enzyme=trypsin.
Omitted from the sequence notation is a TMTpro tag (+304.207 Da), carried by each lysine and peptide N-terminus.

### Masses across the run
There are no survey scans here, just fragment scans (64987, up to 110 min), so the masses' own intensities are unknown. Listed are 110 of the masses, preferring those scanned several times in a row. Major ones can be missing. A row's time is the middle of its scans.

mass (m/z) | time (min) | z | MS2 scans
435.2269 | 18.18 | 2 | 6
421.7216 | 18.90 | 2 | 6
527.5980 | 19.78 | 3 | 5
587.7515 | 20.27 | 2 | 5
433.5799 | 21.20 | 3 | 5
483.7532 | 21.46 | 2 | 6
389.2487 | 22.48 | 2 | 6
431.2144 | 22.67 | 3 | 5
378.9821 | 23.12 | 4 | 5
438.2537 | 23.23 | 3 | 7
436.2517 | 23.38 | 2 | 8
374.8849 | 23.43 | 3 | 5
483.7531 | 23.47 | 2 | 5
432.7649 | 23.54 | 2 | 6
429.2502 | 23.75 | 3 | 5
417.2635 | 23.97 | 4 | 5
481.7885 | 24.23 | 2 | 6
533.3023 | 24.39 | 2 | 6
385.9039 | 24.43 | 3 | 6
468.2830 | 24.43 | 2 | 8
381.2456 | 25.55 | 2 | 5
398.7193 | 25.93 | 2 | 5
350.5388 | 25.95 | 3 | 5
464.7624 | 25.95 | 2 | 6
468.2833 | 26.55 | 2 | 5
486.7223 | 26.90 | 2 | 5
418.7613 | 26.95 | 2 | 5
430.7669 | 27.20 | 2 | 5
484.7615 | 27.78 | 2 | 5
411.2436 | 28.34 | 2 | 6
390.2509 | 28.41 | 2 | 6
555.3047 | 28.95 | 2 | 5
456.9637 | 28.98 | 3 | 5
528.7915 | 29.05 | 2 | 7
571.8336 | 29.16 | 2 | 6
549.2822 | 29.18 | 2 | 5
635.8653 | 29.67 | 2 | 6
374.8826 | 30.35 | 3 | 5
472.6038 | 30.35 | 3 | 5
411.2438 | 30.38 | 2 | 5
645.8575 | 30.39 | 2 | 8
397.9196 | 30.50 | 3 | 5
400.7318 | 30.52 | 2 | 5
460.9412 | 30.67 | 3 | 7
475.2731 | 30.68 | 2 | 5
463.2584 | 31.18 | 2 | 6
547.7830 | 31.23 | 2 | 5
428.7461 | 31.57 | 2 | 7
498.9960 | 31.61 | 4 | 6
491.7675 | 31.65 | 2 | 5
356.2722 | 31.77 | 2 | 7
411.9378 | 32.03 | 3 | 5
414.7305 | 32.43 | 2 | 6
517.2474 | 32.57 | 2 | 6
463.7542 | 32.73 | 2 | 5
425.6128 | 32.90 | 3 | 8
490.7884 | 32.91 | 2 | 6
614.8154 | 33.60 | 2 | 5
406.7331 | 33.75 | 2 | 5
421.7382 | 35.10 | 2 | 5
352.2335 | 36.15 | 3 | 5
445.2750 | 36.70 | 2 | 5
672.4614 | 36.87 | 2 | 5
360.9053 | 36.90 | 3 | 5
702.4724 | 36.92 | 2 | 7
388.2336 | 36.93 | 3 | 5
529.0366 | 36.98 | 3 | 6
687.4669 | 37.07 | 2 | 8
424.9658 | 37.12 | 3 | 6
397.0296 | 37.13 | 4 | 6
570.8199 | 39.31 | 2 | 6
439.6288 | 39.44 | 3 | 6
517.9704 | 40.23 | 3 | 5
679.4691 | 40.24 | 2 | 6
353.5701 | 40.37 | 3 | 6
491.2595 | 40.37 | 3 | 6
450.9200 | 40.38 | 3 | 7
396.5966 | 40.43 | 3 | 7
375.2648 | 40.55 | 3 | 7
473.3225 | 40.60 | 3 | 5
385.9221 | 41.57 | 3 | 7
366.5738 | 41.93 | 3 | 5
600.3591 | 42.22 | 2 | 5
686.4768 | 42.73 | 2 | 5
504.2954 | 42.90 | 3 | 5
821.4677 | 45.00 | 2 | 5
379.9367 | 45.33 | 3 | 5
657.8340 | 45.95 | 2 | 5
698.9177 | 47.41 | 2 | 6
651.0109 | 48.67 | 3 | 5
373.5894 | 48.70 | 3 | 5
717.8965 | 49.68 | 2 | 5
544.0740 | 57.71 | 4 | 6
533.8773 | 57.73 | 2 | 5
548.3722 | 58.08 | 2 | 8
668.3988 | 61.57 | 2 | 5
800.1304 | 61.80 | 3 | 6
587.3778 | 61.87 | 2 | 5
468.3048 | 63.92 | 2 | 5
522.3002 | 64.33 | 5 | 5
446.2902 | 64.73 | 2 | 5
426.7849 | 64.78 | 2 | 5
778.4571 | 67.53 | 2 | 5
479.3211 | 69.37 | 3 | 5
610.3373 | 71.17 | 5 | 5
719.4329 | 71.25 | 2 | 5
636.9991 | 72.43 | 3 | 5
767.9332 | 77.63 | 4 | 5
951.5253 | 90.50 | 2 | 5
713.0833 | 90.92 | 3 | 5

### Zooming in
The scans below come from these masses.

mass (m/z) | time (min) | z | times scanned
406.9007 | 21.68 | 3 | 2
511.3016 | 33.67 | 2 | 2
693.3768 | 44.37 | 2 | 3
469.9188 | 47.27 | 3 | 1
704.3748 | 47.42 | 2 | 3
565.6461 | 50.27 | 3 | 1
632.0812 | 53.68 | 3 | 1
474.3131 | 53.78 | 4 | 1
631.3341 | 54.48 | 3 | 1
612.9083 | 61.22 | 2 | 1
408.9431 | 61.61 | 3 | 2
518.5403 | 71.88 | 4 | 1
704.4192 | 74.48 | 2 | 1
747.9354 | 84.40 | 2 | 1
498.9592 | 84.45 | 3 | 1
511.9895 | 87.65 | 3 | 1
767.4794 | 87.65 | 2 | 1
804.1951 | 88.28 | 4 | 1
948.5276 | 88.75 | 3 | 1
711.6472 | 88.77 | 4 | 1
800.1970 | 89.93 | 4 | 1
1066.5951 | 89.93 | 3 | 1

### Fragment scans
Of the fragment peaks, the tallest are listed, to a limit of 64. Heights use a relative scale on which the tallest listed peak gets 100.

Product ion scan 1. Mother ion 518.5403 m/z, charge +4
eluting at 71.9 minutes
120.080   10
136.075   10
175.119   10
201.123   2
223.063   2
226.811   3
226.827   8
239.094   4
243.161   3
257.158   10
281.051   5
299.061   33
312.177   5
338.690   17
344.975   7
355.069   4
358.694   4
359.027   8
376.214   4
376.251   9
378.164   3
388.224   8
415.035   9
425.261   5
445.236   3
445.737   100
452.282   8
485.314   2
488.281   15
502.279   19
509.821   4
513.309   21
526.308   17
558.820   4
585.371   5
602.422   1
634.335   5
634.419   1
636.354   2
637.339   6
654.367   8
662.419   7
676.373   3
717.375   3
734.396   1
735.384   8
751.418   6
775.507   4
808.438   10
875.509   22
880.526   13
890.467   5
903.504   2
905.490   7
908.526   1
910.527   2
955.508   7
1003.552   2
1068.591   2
Assignment: AHYVDIIFGPQTLHR
P(correct): 0.99
Runners-up: none found
Explained peaks:
- 445.737: b(5)^2
- 513.309: b(2)
- 502.279: b(6)^2
- 338.690: b(3)^2
- 526.308: y(4)
- 120.080: imm F
- 136.075: imm Y
- 808.438: y(7)
- 175.119: y(1)
- 257.158: b(2)^2
- 376.251: b(1)
- 388.224: b(4)^2
- 654.367: y(5)
- 955.508: y(8)
- 637.339: y(5)-NH3
- 751.418: y(6)
- 425.261: y(3)
- 312.177: y(2)
- 890.467: b(5)
- 376.214: y(6)^2
- 558.820: b(7)^2
- 378.164: int(YVD)
- 676.373: b(3)
- 485.314: a(2)
- 1003.552: b(6)
- 636.354: y(5)-H2O
- 1068.591: y(9)
- 734.396: y(6)-NH3

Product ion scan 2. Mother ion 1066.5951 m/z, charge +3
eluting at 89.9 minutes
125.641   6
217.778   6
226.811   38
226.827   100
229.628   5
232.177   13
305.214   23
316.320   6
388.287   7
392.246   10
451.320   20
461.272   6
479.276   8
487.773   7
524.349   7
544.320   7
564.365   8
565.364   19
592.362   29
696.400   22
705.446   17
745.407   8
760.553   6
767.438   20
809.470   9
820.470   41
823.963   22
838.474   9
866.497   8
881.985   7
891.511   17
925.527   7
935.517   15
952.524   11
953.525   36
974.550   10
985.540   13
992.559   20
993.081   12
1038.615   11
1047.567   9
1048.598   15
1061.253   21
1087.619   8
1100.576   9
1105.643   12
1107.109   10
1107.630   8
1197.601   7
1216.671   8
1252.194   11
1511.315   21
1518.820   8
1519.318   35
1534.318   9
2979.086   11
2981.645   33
Assignment: SSILDATIFLADKNDFAAMNK
P(correct): 0.99
Runners-up: none found
Explained peaks:
- 820.470: b(5)
- 592.362: b(3)
- 305.214: cleaved tag
- 696.400: y(3)
- 823.963: y(9)^2
- 767.438: y(4)
- 992.559: b(7)
- 451.320: y(1)
- 565.364: y(2)
- 705.446: b(4)
- 891.511: b(6)
- 985.540: y(6)
- 1105.643: b(8)
- 974.550: b(7)-H2O
- 392.246: b(1)
- 1107.109: b(15)^2
- 1100.576: y(7)
- 838.474: y(5)
- 1087.619: b(8)-H2O
- 479.276: b(2)
- 564.365: a(3)
- 1197.601: y(8)-NH3
- 461.272: b(2)-H2O

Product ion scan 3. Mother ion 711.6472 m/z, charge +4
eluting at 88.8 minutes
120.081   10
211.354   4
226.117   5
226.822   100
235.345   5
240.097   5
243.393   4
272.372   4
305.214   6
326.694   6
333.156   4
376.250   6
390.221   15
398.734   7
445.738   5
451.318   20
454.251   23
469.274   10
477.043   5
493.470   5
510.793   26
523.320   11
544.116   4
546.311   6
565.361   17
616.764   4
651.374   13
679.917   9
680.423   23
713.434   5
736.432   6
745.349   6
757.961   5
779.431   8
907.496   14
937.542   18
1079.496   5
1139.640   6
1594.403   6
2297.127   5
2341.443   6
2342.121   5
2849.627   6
Assignment: AFQQQLAEVAIAGFQPQFNK
P(correct): 0.90
Runners-up: none found
Explained peaks:
- 451.318: y(1)
- 937.542: y(5)
- 565.361: y(2)
- 907.496: b(5)
- 651.374: b(3)
- 523.320: b(2)
- 120.081: imm F
- 469.274: y(5)^2
- 779.431: b(4)
- 305.214: cleaved tag
- 376.250: b(1)
- 333.156: int(GFQ)

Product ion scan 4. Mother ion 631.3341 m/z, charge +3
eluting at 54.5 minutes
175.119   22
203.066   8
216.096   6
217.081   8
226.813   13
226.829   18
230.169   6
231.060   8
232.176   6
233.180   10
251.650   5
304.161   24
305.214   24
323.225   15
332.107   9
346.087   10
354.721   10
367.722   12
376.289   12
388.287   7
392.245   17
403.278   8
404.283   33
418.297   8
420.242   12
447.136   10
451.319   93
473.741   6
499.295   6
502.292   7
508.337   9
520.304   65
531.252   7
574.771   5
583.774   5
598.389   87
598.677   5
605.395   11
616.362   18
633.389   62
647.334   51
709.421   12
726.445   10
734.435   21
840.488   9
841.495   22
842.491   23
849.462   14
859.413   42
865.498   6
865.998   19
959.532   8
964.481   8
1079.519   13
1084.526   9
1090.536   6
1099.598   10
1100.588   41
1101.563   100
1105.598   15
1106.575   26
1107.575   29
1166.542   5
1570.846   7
Assignment: SQLTDDDSQFK
P(correct): 0.99
Runners-up: none found
Explained peaks:
- 451.319: y(1)
- 598.389: y(2)
- 520.304: b(2)
- 633.389: b(3)
- 305.214: cleaved tag
- 734.435: b(4)
- 616.362: b(3)-NH3
- 392.245: b(1)
- 849.462: b(5)
- 1079.519: b(7)
- 709.421: y(3)-NH3
- 605.395: a(3)
- 447.136: int(TDDD)
- 726.445: y(3)
- 346.087: int(DDD)
- 332.107: int(TDD)
- 964.481: b(6)
- 502.292: b(2)-H2O
- 1166.542: b(8)

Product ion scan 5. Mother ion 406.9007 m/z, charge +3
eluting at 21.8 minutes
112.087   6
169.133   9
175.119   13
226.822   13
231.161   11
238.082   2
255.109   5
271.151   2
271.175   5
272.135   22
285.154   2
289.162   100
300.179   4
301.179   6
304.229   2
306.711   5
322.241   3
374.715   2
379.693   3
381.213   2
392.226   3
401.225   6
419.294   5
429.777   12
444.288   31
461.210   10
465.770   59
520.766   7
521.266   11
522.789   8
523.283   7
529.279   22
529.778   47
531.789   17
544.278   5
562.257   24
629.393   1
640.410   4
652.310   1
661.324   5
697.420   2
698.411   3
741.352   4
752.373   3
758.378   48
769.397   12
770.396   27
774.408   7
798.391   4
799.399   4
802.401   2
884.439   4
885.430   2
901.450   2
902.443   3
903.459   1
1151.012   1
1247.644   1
Assignment: RPVTGN[Deamidated]NR
P(correct): 0.99
Runners-up: none found
Explained peaks:
- 289.162: y(2)
- 465.770: b(6)^2
- 758.378: y(7)
- 562.257: y(5)
- 272.135: y(2)-NH3
- 175.119: y(1)
- 231.161: b(1)^2
- 461.210: y(4)
- 522.789: b(7)^2
- 112.087: imm R-NH3
- 401.225: parent-NH3^3
- 661.324: y(6)
- 271.175: b(2)-NH3^2
- 640.410: b(3)-NH3
- 741.352: y(7)-NH3
- 379.693: y(7)^2
- 271.151: y(2)-H2O

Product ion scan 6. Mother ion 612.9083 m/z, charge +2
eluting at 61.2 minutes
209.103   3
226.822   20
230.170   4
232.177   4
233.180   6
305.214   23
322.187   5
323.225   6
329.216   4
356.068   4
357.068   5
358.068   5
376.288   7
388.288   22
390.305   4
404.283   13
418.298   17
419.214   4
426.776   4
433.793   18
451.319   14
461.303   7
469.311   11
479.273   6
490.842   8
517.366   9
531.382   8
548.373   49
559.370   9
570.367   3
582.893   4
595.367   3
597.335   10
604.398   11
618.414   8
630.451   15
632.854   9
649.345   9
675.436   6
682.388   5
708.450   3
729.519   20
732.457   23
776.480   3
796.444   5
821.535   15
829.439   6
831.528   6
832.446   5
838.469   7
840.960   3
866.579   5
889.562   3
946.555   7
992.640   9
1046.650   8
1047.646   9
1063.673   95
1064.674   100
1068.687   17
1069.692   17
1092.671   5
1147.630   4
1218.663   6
Assignment: VIIVHALR
P(correct): 0.99
Runners-up: none found
Explained peaks:
- 305.214: cleaved tag
- 729.519: b(4)
- 433.793: b(5)^2
- 630.451: b(3)
- 821.535: y(7)
- 404.283: b(1)
- 469.311: b(6)^2
- 604.398: parent-NH3^2
- 517.366: b(2)
- 376.288: a(1)
- 479.273: y(4)-NH3
- 866.579: b(5)
- 708.450: y(6)
- 595.367: y(5)

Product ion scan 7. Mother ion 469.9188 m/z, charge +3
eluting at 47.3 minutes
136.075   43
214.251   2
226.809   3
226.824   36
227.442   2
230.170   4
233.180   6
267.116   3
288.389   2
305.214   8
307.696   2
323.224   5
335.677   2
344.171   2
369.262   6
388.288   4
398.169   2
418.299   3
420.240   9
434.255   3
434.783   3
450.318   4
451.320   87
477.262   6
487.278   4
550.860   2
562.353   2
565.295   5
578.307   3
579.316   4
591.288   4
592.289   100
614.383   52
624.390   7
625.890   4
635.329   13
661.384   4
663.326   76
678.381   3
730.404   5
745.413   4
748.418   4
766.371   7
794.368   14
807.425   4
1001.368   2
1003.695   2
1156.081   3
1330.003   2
Assignment: DGDAMYK
P(correct): 0.99
Runners-up: none found
Explained peaks:
- 592.289: b(3)
- 451.320: y(1)
- 663.326: b(4)
- 614.383: y(2)
- 136.075: imm Y
- 794.368: b(5)
- 635.329: a(4)
- 420.240: b(1)
- 305.214: cleaved tag
- 766.371: a(5)
- 477.262: b(2)
- 307.696: y(2)^2

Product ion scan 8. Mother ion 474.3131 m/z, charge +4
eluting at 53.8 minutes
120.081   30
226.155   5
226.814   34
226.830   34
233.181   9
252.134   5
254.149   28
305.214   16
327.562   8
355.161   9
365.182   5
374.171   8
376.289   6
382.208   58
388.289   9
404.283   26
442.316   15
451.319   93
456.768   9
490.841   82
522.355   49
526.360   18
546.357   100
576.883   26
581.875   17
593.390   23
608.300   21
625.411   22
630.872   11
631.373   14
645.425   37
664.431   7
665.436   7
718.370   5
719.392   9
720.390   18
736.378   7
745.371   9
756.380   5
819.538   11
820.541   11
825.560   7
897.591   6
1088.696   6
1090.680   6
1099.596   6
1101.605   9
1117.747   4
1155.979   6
Assignment: VAAVPTAPKK
P(correct): 0.99
Runners-up: none found
Explained peaks:
- 546.357: b(3)
- 451.319: y(1)
- 490.841: y(3)^2
- 645.425: b(4)
- 576.883: y(5)^2
- 404.283: b(1)
- 625.411: y(6)^2
- 526.360: y(4)^2
- 305.214: cleaved tag
- 442.316: y(2)^2
- 327.562: y(3)^3
- 376.289: a(1)

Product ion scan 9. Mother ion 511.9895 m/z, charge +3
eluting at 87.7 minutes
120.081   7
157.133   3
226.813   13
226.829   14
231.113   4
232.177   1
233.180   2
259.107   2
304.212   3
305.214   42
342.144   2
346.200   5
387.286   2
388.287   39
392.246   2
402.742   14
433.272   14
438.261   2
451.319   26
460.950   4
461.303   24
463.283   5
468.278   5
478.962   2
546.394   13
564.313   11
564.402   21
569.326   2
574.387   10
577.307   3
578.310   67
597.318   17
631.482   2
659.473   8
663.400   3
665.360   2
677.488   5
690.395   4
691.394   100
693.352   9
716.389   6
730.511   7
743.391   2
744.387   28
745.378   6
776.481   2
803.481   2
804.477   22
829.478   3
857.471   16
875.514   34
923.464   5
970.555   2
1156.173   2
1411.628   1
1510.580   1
Assignment: YEFLLLK
P(correct): 0.99
Runners-up: none found
Explained peaks:
- 305.214: cleaved tag
- 744.387: b(3)
- 451.319: y(1)
- 564.402: y(2)
- 597.318: b(2)
- 857.471: b(4)
- 546.394: y(2)-H2O
- 659.473: y(3)-H2O
- 120.081: imm F
- 716.389: a(3)
- 468.278: b(1)
- 677.488: y(3)
- 829.478: a(4)
- 569.326: a(2)
- 970.555: b(5)

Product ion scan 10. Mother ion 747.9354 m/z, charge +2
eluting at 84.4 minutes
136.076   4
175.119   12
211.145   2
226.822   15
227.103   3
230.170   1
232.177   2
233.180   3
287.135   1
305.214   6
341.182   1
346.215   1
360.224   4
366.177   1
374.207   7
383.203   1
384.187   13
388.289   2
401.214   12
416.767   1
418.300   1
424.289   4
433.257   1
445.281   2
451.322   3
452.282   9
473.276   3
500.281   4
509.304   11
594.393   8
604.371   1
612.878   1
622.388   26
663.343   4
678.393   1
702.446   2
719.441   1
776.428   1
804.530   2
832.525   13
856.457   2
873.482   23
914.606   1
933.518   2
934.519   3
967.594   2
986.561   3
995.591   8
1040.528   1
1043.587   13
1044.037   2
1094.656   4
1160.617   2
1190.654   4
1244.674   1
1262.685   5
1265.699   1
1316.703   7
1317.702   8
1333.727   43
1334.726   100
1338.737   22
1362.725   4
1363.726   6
Assignment: FGLPIYVPER
P(correct): 0.99
Runners-up: none found
Explained peaks:
- 622.388: b(3)
- 873.482: y(7)
- 1043.587: y(9)
- 384.187: y(3)-NH3
- 832.525: b(5)
- 401.214: y(3)
- 175.119: y(1)
- 509.304: b(2)
- 452.282: b(1)
- 995.591: b(6)
- 594.393: a(3)
- 374.207: int(PIY)
- 305.214: cleaved tag
- 663.343: y(5)
- 1094.656: b(7)
- 500.281: y(4)
- 424.289: a(1)
- 136.076: imm Y
- 986.561: y(8)
- 473.276: int(PIYV)
- 967.594: a(6)
- 804.530: a(5)
- 856.457: y(7)-NH3
- 719.441: b(4)
- 604.371: b(3)-H2O
- 287.135: y(2)-NH3
- 776.428: y(6)
- 383.203: y(3)-H2O

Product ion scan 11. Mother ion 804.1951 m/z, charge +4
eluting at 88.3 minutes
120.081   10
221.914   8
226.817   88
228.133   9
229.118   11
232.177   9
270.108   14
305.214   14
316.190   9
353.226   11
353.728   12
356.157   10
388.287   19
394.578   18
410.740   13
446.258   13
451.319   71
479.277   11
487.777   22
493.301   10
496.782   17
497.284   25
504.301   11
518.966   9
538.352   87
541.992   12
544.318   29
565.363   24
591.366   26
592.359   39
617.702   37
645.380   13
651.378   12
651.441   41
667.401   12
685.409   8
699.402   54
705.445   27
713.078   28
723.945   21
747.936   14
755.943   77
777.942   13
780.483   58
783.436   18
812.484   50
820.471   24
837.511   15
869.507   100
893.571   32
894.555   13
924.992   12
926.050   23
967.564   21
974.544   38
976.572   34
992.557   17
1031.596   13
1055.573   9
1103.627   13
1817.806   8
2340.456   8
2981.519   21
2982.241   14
Against scan 2, the neutral mass is about 15.99 Da heavier. The peaks in common include that scan's b(2), b(3), b(4), b(5), b(7), y(1) and y(2). Moved by the same mass: that scan's y(4) to 783.436.
Assignment: SSILDATIFLADKNDFAAM[Oxidation]NK
P(correct): 0.90
Runners-up: none found
Explained peaks:
- 451.319: y(1)
- 592.359: b(3)
- 974.544: b(7)-H2O
- 705.445: b(4)
- 820.471: b(5)
- 565.363: y(2)
- 783.436: y(4)
- 992.557: b(7)
- 305.214: cleaved tag
- 924.992: y(11)^2
- 479.277: b(2)
- 120.081: imm F

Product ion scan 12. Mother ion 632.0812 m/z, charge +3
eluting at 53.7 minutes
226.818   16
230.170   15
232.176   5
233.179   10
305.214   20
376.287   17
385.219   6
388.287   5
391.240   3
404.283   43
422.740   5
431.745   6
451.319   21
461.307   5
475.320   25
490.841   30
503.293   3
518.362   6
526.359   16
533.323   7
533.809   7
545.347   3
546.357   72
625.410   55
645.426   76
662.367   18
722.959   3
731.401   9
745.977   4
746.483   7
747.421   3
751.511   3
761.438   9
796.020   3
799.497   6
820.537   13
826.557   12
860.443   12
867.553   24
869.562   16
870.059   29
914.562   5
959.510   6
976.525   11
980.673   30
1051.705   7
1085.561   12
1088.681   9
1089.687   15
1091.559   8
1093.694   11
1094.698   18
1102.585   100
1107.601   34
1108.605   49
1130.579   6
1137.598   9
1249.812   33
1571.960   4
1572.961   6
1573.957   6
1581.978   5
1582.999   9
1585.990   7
Same neutral mass as scan 8, in a different charge state and at about the same time. Recurring here: that scan's b(1), b(3), b(4), y(1), y(3)^2, y(4)^2 and y(6)^2.
Assignment: VAAVPTAPKK
P(correct): 0.99
Runners-up: none found
Explained peaks:
- 645.426: b(4)
- 546.357: b(3)
- 625.410: y(6)^2
- 404.283: b(1)
- 1249.812: y(6)
- 490.841: y(3)^2
- 980.673: y(3)
- 475.320: b(2)
- 451.319: y(1)
- 305.214: cleaved tag
- 376.287: a(1)
- 526.359: y(4)^2
- 1051.705: y(4)
- 746.483: y(9)^2 M+1
- 799.497: int(PTAPK)
- 518.362: a(3)
- 914.562: b(7)
- 745.977: y(9)^2

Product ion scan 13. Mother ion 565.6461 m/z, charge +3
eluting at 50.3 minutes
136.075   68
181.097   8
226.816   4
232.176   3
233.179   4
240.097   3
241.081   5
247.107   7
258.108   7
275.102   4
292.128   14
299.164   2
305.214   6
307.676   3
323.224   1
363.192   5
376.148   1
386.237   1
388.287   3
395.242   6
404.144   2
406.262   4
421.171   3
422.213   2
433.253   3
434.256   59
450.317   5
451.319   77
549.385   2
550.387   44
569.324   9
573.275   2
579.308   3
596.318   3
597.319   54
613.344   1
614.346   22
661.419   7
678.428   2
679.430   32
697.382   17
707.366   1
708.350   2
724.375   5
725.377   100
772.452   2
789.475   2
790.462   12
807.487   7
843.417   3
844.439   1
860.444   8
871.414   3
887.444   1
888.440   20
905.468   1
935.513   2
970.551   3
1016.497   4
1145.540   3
Assignment: EYQYQEVK
P(correct): 0.99
Runners-up: none found
Explained peaks:
- 725.377: b(3)
- 451.319: y(1)
- 136.075: imm Y
- 434.256: b(1)
- 597.319: b(2)
- 550.387: y(2)
- 679.430: y(3)
- 888.440: b(4)
- 697.382: a(3)
- 292.128: int(YQ)
- 790.462: y(4)-NH3
- 569.324: a(2)
- 860.444: a(4)
- 807.487: y(4)
- 258.108: int(QE)
- 661.419: y(3)-H2O
- 305.214: cleaved tag
- 395.242: y(4)-H2O^2
- 1016.497: b(5)
- 406.262: a(1)
- 579.308: b(2)-H2O
- 421.171: int(YQE)
- 1145.540: b(6)
- 970.551: y(5)
- 240.097: int(QE-H2O)
- 871.414: b(4)-NH3
- 789.475: y(4)-H2O
- 708.350: b(3)-NH3
- 707.366: b(3)-H2O

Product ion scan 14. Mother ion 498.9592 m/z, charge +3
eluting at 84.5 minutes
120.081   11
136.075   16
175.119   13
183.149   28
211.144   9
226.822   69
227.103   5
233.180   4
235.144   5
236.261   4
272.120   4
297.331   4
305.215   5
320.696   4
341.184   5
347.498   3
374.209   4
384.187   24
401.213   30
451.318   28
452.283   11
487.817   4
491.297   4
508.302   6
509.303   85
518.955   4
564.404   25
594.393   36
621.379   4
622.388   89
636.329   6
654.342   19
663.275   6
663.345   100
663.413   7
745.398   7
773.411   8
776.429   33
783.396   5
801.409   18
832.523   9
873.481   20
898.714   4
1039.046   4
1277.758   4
The same neutral mass as scan 10, at another charge and at about the same time. The peaks in common include that scan's b(2), b(3), b(5), y(1), y(3), y(5), y(6) and y(7).
Assignment: FGLPIYVPER
P(correct): 0.99
Runners-up: none found
Explained peaks:
- 663.345: y(5)
- 622.388: b(3)
- 509.303: b(2)
- 594.393: a(3)
- 776.429: y(6)
- 401.213: y(3)
- 183.149: int(LP-CO)
- 384.187: y(3)-NH3
- 873.481: y(7)
- 136.075: imm Y
- 175.119: y(1)
- 452.283: b(1)
- 120.081: imm F
- 832.523: b(5)
- 211.144: int(LP)
- 227.103: int(PE)
- 305.215: cleaved tag
- 374.209: int(PIY)
- 491.297: b(2)-H2O

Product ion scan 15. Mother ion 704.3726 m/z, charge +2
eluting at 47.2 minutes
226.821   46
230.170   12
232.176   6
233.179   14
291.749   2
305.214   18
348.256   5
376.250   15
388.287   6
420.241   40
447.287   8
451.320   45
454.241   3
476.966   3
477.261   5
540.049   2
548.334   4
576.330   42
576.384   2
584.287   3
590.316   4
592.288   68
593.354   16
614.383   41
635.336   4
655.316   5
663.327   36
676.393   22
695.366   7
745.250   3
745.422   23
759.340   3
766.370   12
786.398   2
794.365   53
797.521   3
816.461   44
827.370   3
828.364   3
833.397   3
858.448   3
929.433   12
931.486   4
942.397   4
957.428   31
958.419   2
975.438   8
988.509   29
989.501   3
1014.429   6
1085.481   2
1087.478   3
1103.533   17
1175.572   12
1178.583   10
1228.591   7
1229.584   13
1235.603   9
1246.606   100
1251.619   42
The same neutral mass as scan 7, at another charge and at about the same time. The peaks in common include scan 7's b(1), b(2), b(3), b(4), b(5), y(1) and y(2).
Assignment: DGDAMYK
P(correct): 0.99
Runners-up: none found
Explained peaks:
- 592.288: b(3)
- 794.365: b(5)
- 451.320: y(1)
- 816.461: y(4)
- 614.383: y(2)
- 420.241: b(1)
- 663.327: b(4)
- 957.428: b(6)
- 988.509: y(6)
- 745.422: y(3)
- 305.214: cleaved tag
- 766.370: a(5)
- 929.433: a(6)
- 695.366: parent-H2O^2
- 477.261: b(2)
- 931.486: y(5)
- 635.336: a(4)

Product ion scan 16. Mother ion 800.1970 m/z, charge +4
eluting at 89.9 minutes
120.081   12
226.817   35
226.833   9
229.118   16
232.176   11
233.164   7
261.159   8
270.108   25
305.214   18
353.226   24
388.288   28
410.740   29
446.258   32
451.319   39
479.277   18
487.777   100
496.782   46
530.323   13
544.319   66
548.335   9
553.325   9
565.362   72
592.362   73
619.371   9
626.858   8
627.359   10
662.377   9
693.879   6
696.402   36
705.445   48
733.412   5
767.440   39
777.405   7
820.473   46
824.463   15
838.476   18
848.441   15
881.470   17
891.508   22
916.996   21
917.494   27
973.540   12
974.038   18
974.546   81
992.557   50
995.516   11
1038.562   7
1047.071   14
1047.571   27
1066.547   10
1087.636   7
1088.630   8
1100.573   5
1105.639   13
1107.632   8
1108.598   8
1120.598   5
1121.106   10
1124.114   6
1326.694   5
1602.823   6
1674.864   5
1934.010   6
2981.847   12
Same neutral mass as scan 2, at another charge and at about the same time. Recurring here: that scan's b(7), b(8), y(1), y(2), y(3), y(4), y(5) and y(7).
Assignment: SSILDATIFLADKNDFAAMNK
P(correct): 0.99
Runners-up: none found
Explained peaks:
- 974.546: b(7)-H2O
- 592.362: b(3)
- 565.362: y(2)
- 992.557: b(7)
- 705.445: b(4)
- 820.473: b(5)
- 451.319: y(1)
- 767.440: y(4)
- 696.402: y(3)
- 917.494: y(11)^2 M+1
- 1047.571: y(13)^2 M+1
- 891.508: b(6)
- 916.996: y(11)^2
- 838.476: y(5)
- 305.214: cleaved tag
- 974.038: y(12)^2 M+1
- 479.277: b(2)
- 881.470: y(10)^2
- 229.118: int(LD)
- 1047.071: y(13)^2
- 1105.639: b(8)
- 973.540: y(12)^2
- 120.081: imm F
- 662.377: int(DKN)
- 548.335: y(2)-NH3
- 619.371: int(ADK)
- 1088.630: b(8)-H2O M+1
- 261.159: int(IF)
- 1087.636: b(8)-H2O
- 777.405: int(DKND)
- 233.164: int(IF-CO)
- 1038.562: y(13)-NH3^2
- 733.412: int(ADKN)
- 1100.573: y(7)

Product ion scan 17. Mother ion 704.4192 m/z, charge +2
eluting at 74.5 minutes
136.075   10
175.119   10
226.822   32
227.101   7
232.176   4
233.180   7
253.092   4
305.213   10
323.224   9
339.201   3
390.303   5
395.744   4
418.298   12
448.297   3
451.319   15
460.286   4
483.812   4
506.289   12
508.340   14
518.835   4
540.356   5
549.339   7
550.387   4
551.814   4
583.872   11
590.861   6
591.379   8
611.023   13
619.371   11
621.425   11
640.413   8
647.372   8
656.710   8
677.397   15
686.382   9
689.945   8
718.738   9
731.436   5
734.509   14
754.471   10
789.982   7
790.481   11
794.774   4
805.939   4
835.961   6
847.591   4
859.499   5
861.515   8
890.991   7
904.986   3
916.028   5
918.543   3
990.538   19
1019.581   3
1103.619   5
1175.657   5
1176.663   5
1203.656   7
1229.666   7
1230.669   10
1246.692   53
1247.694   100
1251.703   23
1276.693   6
Assignment: LMQIAGTTLR
P(correct): 0.99
Runners-up: none found
Explained peaks:
- 990.538: y(9)
- 677.397: b(3)
- 418.298: b(1)
- 790.481: b(4)
- 175.119: y(1)
- 305.213: cleaved tag
- 861.515: b(5)
- 549.339: b(2)
- 390.303: a(1)
- 731.436: y(7)
- 859.499: y(8)
- 1019.581: b(7)
- 918.543: b(6)

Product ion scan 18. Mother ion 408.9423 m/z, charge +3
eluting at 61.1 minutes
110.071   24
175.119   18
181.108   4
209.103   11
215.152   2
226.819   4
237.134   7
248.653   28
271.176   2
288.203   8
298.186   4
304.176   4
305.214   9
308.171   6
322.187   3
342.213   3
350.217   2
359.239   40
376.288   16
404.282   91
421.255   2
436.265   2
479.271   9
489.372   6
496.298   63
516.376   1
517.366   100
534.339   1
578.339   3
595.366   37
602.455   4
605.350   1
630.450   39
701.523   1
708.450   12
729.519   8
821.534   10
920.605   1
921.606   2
The same neutral mass as scan 6, in a different charge state and at about the same time. Shared peaks include scan 6's b(1), b(2), b(3), b(4), y(5), y(6) and y(7).
Assignment: VIIVHALR
P(correct): 0.99
Runners-up: none found
Explained peaks:
- 517.366: b(2)
- 404.282: b(1)
- 496.298: y(4)
- 359.239: y(3)
- 630.450: b(3)
- 595.366: y(5)
- 248.653: y(4)^2
- 110.071: imm H
- 175.119: y(1)
- 376.288: a(1)
- 708.450: y(6)
- 209.103: int(HA)
- 821.534: y(7)
- 305.214: cleaved tag
- 479.271: y(4)-NH3
- 729.519: b(4)
- 288.203: y(2)
- 237.134: int(VH)
- 308.171: int(VHA)
- 489.372: a(2)
- 298.186: y(5)^2
- 602.455: a(3)
- 181.108: int(HA-CO)
- 322.187: int(HAL)
- 342.213: y(3)-NH3
- 578.339: y(5)-NH3
- 421.255: int(IVHA)
- 271.176: y(2)-NH3
- 350.217: int(IVH)
- 701.523: a(4)

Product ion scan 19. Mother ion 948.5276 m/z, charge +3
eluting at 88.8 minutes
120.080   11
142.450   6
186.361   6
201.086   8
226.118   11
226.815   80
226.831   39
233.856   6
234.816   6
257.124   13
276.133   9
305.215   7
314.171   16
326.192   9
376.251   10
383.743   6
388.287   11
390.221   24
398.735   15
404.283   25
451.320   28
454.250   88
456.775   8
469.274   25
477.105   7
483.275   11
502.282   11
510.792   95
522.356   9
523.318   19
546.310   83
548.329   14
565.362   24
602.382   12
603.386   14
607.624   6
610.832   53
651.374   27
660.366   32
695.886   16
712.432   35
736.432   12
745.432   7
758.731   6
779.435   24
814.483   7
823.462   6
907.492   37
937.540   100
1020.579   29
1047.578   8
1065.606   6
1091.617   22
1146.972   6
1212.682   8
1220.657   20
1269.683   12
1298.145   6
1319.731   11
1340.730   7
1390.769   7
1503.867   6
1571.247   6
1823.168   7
The same neutral mass as scan 3, in a different charge state and at about the same time. Recurring here: that scan's b(2), b(3), b(4), b(5), y(1), y(2), y(5) and y(5)^2.
Assignment: AFQQQLAEVAIAGFQPQFNK
P(correct): 0.99
Runners-up: none found
Explained peaks:
- 937.540: y(5)
- 907.492: b(5)
- 712.432: y(3)
- 1020.579: b(6)
- 451.320: y(1)
- 651.374: b(3)
- 469.274: y(5)^2
- 565.362: y(2)
- 779.435: b(4)
- 1091.617: b(7)
- 1220.657: b(8)
- 523.318: b(2)
- 314.171: int(LAE)
- 548.329: y(2)-NH3
- 1269.683: y(8)
- 120.080: imm F
- 1319.731: b(9)
- 376.251: b(1)
- 276.133: int(AGF)
- 1212.682: y(7)
- 1340.730: y(9)
- 1390.769: b(10)
- 305.215: cleaved tag
- 1065.606: y(6)
- 823.462: y(4)-NH3
- 1503.867: b(11)

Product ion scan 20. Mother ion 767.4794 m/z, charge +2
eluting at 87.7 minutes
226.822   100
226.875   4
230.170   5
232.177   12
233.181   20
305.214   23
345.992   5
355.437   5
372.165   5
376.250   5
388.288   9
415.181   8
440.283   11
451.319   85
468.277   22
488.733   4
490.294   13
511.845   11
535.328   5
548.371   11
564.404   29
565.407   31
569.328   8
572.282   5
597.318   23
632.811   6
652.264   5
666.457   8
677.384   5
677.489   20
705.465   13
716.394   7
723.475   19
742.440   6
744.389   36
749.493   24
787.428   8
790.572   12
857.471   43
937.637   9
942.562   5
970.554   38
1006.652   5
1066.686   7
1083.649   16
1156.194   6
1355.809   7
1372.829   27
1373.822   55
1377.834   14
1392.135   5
The same neutral mass as scan 9, at another charge and at about the same time. The peaks in common include that scan's b(1), b(2), b(3), b(4), b(5), y(1), y(2) and y(3).
Assignment: YEFLLLK
P(correct): 0.99
Runners-up: none found
Explained peaks:
- 451.319: y(1)
- 857.471: b(4)
- 970.554: b(5)
- 744.389: b(3)
- 564.404: y(2)
- 305.214: cleaved tag
- 597.318: b(2)
- 468.277: b(1)
- 677.489: y(3)
- 1083.649: b(6)
- 790.572: y(4)
- 440.283: a(1)
- 937.637: y(5)
- 569.328: a(2)
- 716.394: a(3)
- 1066.686: y(6)
- 942.562: a(5)

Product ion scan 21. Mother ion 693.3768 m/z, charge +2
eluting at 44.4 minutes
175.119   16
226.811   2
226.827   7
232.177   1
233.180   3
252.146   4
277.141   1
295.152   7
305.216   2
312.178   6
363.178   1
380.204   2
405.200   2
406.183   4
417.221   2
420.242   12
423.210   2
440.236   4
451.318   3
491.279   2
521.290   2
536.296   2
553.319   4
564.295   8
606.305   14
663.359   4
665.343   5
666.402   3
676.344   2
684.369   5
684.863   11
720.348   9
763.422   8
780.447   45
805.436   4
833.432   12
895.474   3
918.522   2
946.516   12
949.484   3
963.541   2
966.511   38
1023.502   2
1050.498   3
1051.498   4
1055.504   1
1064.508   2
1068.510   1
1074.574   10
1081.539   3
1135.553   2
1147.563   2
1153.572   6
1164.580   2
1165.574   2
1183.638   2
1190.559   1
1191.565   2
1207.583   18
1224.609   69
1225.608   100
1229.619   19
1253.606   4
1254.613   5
Assignment: DADNLLQHR
P(correct): 0.99
Runners-up: none found
Explained peaks:
- 780.447: y(6)
- 966.511: y(8)
- 175.119: y(1)
- 606.305: b(3)
- 833.432: b(5)
- 420.242: b(1)
- 946.516: b(6)
- 684.863: parent-NH3^2
- 1074.574: b(7)
- 720.348: b(4)
- 763.422: y(6)-NH3
- 295.152: y(2)-NH3
- 312.178: y(2)
- 684.369: parent-H2O^2
- 805.436: a(5)
- 440.236: y(3)
- 553.319: y(4)
- 949.484: y(8)-NH3
- 666.402: y(5)
- 895.474: y(7)
- 423.210: y(3)-NH3
- 918.522: a(6)
- 305.216: cleaved tag
- 536.296: y(4)-NH3
- 491.279: b(2)

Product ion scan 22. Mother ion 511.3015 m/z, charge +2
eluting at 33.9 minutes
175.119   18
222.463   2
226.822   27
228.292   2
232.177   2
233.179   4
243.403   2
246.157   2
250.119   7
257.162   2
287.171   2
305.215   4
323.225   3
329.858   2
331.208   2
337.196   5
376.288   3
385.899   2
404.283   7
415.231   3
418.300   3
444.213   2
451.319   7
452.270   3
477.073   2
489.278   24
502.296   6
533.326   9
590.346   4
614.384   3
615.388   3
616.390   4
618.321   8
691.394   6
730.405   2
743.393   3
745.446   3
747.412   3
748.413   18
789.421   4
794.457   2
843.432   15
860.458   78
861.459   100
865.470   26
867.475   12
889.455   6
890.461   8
Assignment: VEGTGVR
P(correct): 0.99
Runners-up: none found
Explained peaks:
- 489.278: y(5)
- 175.119: y(1)
- 748.413: b(5)
- 533.326: b(2)
- 618.321: y(6)
- 404.283: b(1)
- 691.394: b(4)
- 502.296: parent-H2O^2
- 305.215: cleaved tag
- 590.346: b(3)
- 376.288: a(1)
- 415.231: y(4)-NH3
- 257.162: y(2)-NH3
- 730.405: b(5)-H2O
- 331.208: y(3)

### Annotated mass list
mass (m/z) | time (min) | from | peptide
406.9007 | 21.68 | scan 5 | RPVTGN[Deamidated]NR
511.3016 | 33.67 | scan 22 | VEGTGVR
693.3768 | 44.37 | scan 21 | DADNLLQHR
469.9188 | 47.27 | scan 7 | DGDAMYK
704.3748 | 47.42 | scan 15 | DGDAMYK
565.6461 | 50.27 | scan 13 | EYQYQEVK
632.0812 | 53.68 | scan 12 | VAAVPTAPKK
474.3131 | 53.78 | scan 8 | VAAVPTAPKK
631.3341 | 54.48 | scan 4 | SQLTDDDSQFK
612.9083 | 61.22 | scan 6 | VIIVHALR
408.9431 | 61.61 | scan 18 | VIIVHALR
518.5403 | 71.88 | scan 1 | AHYVDIIFGPQTLHR
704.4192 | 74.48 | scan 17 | LMQIAGTTLR
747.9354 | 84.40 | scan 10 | FGLPIYVPER
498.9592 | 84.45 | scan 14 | FGLPIYVPER
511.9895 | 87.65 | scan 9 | YEFLLLK
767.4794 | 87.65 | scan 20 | YEFLLLK
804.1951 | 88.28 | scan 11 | SSILDATIFLADKNDFAAM[Oxidation]NK
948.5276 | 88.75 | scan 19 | AFQQQLAEVAIAGFQPQFNK
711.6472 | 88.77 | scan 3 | AFQQQLAEVAIAGFQPQFNK
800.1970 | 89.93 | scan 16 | SSILDATIFLADKNDFAAMNK
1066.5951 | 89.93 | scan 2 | SSILDATIFLADKNDFAAMNK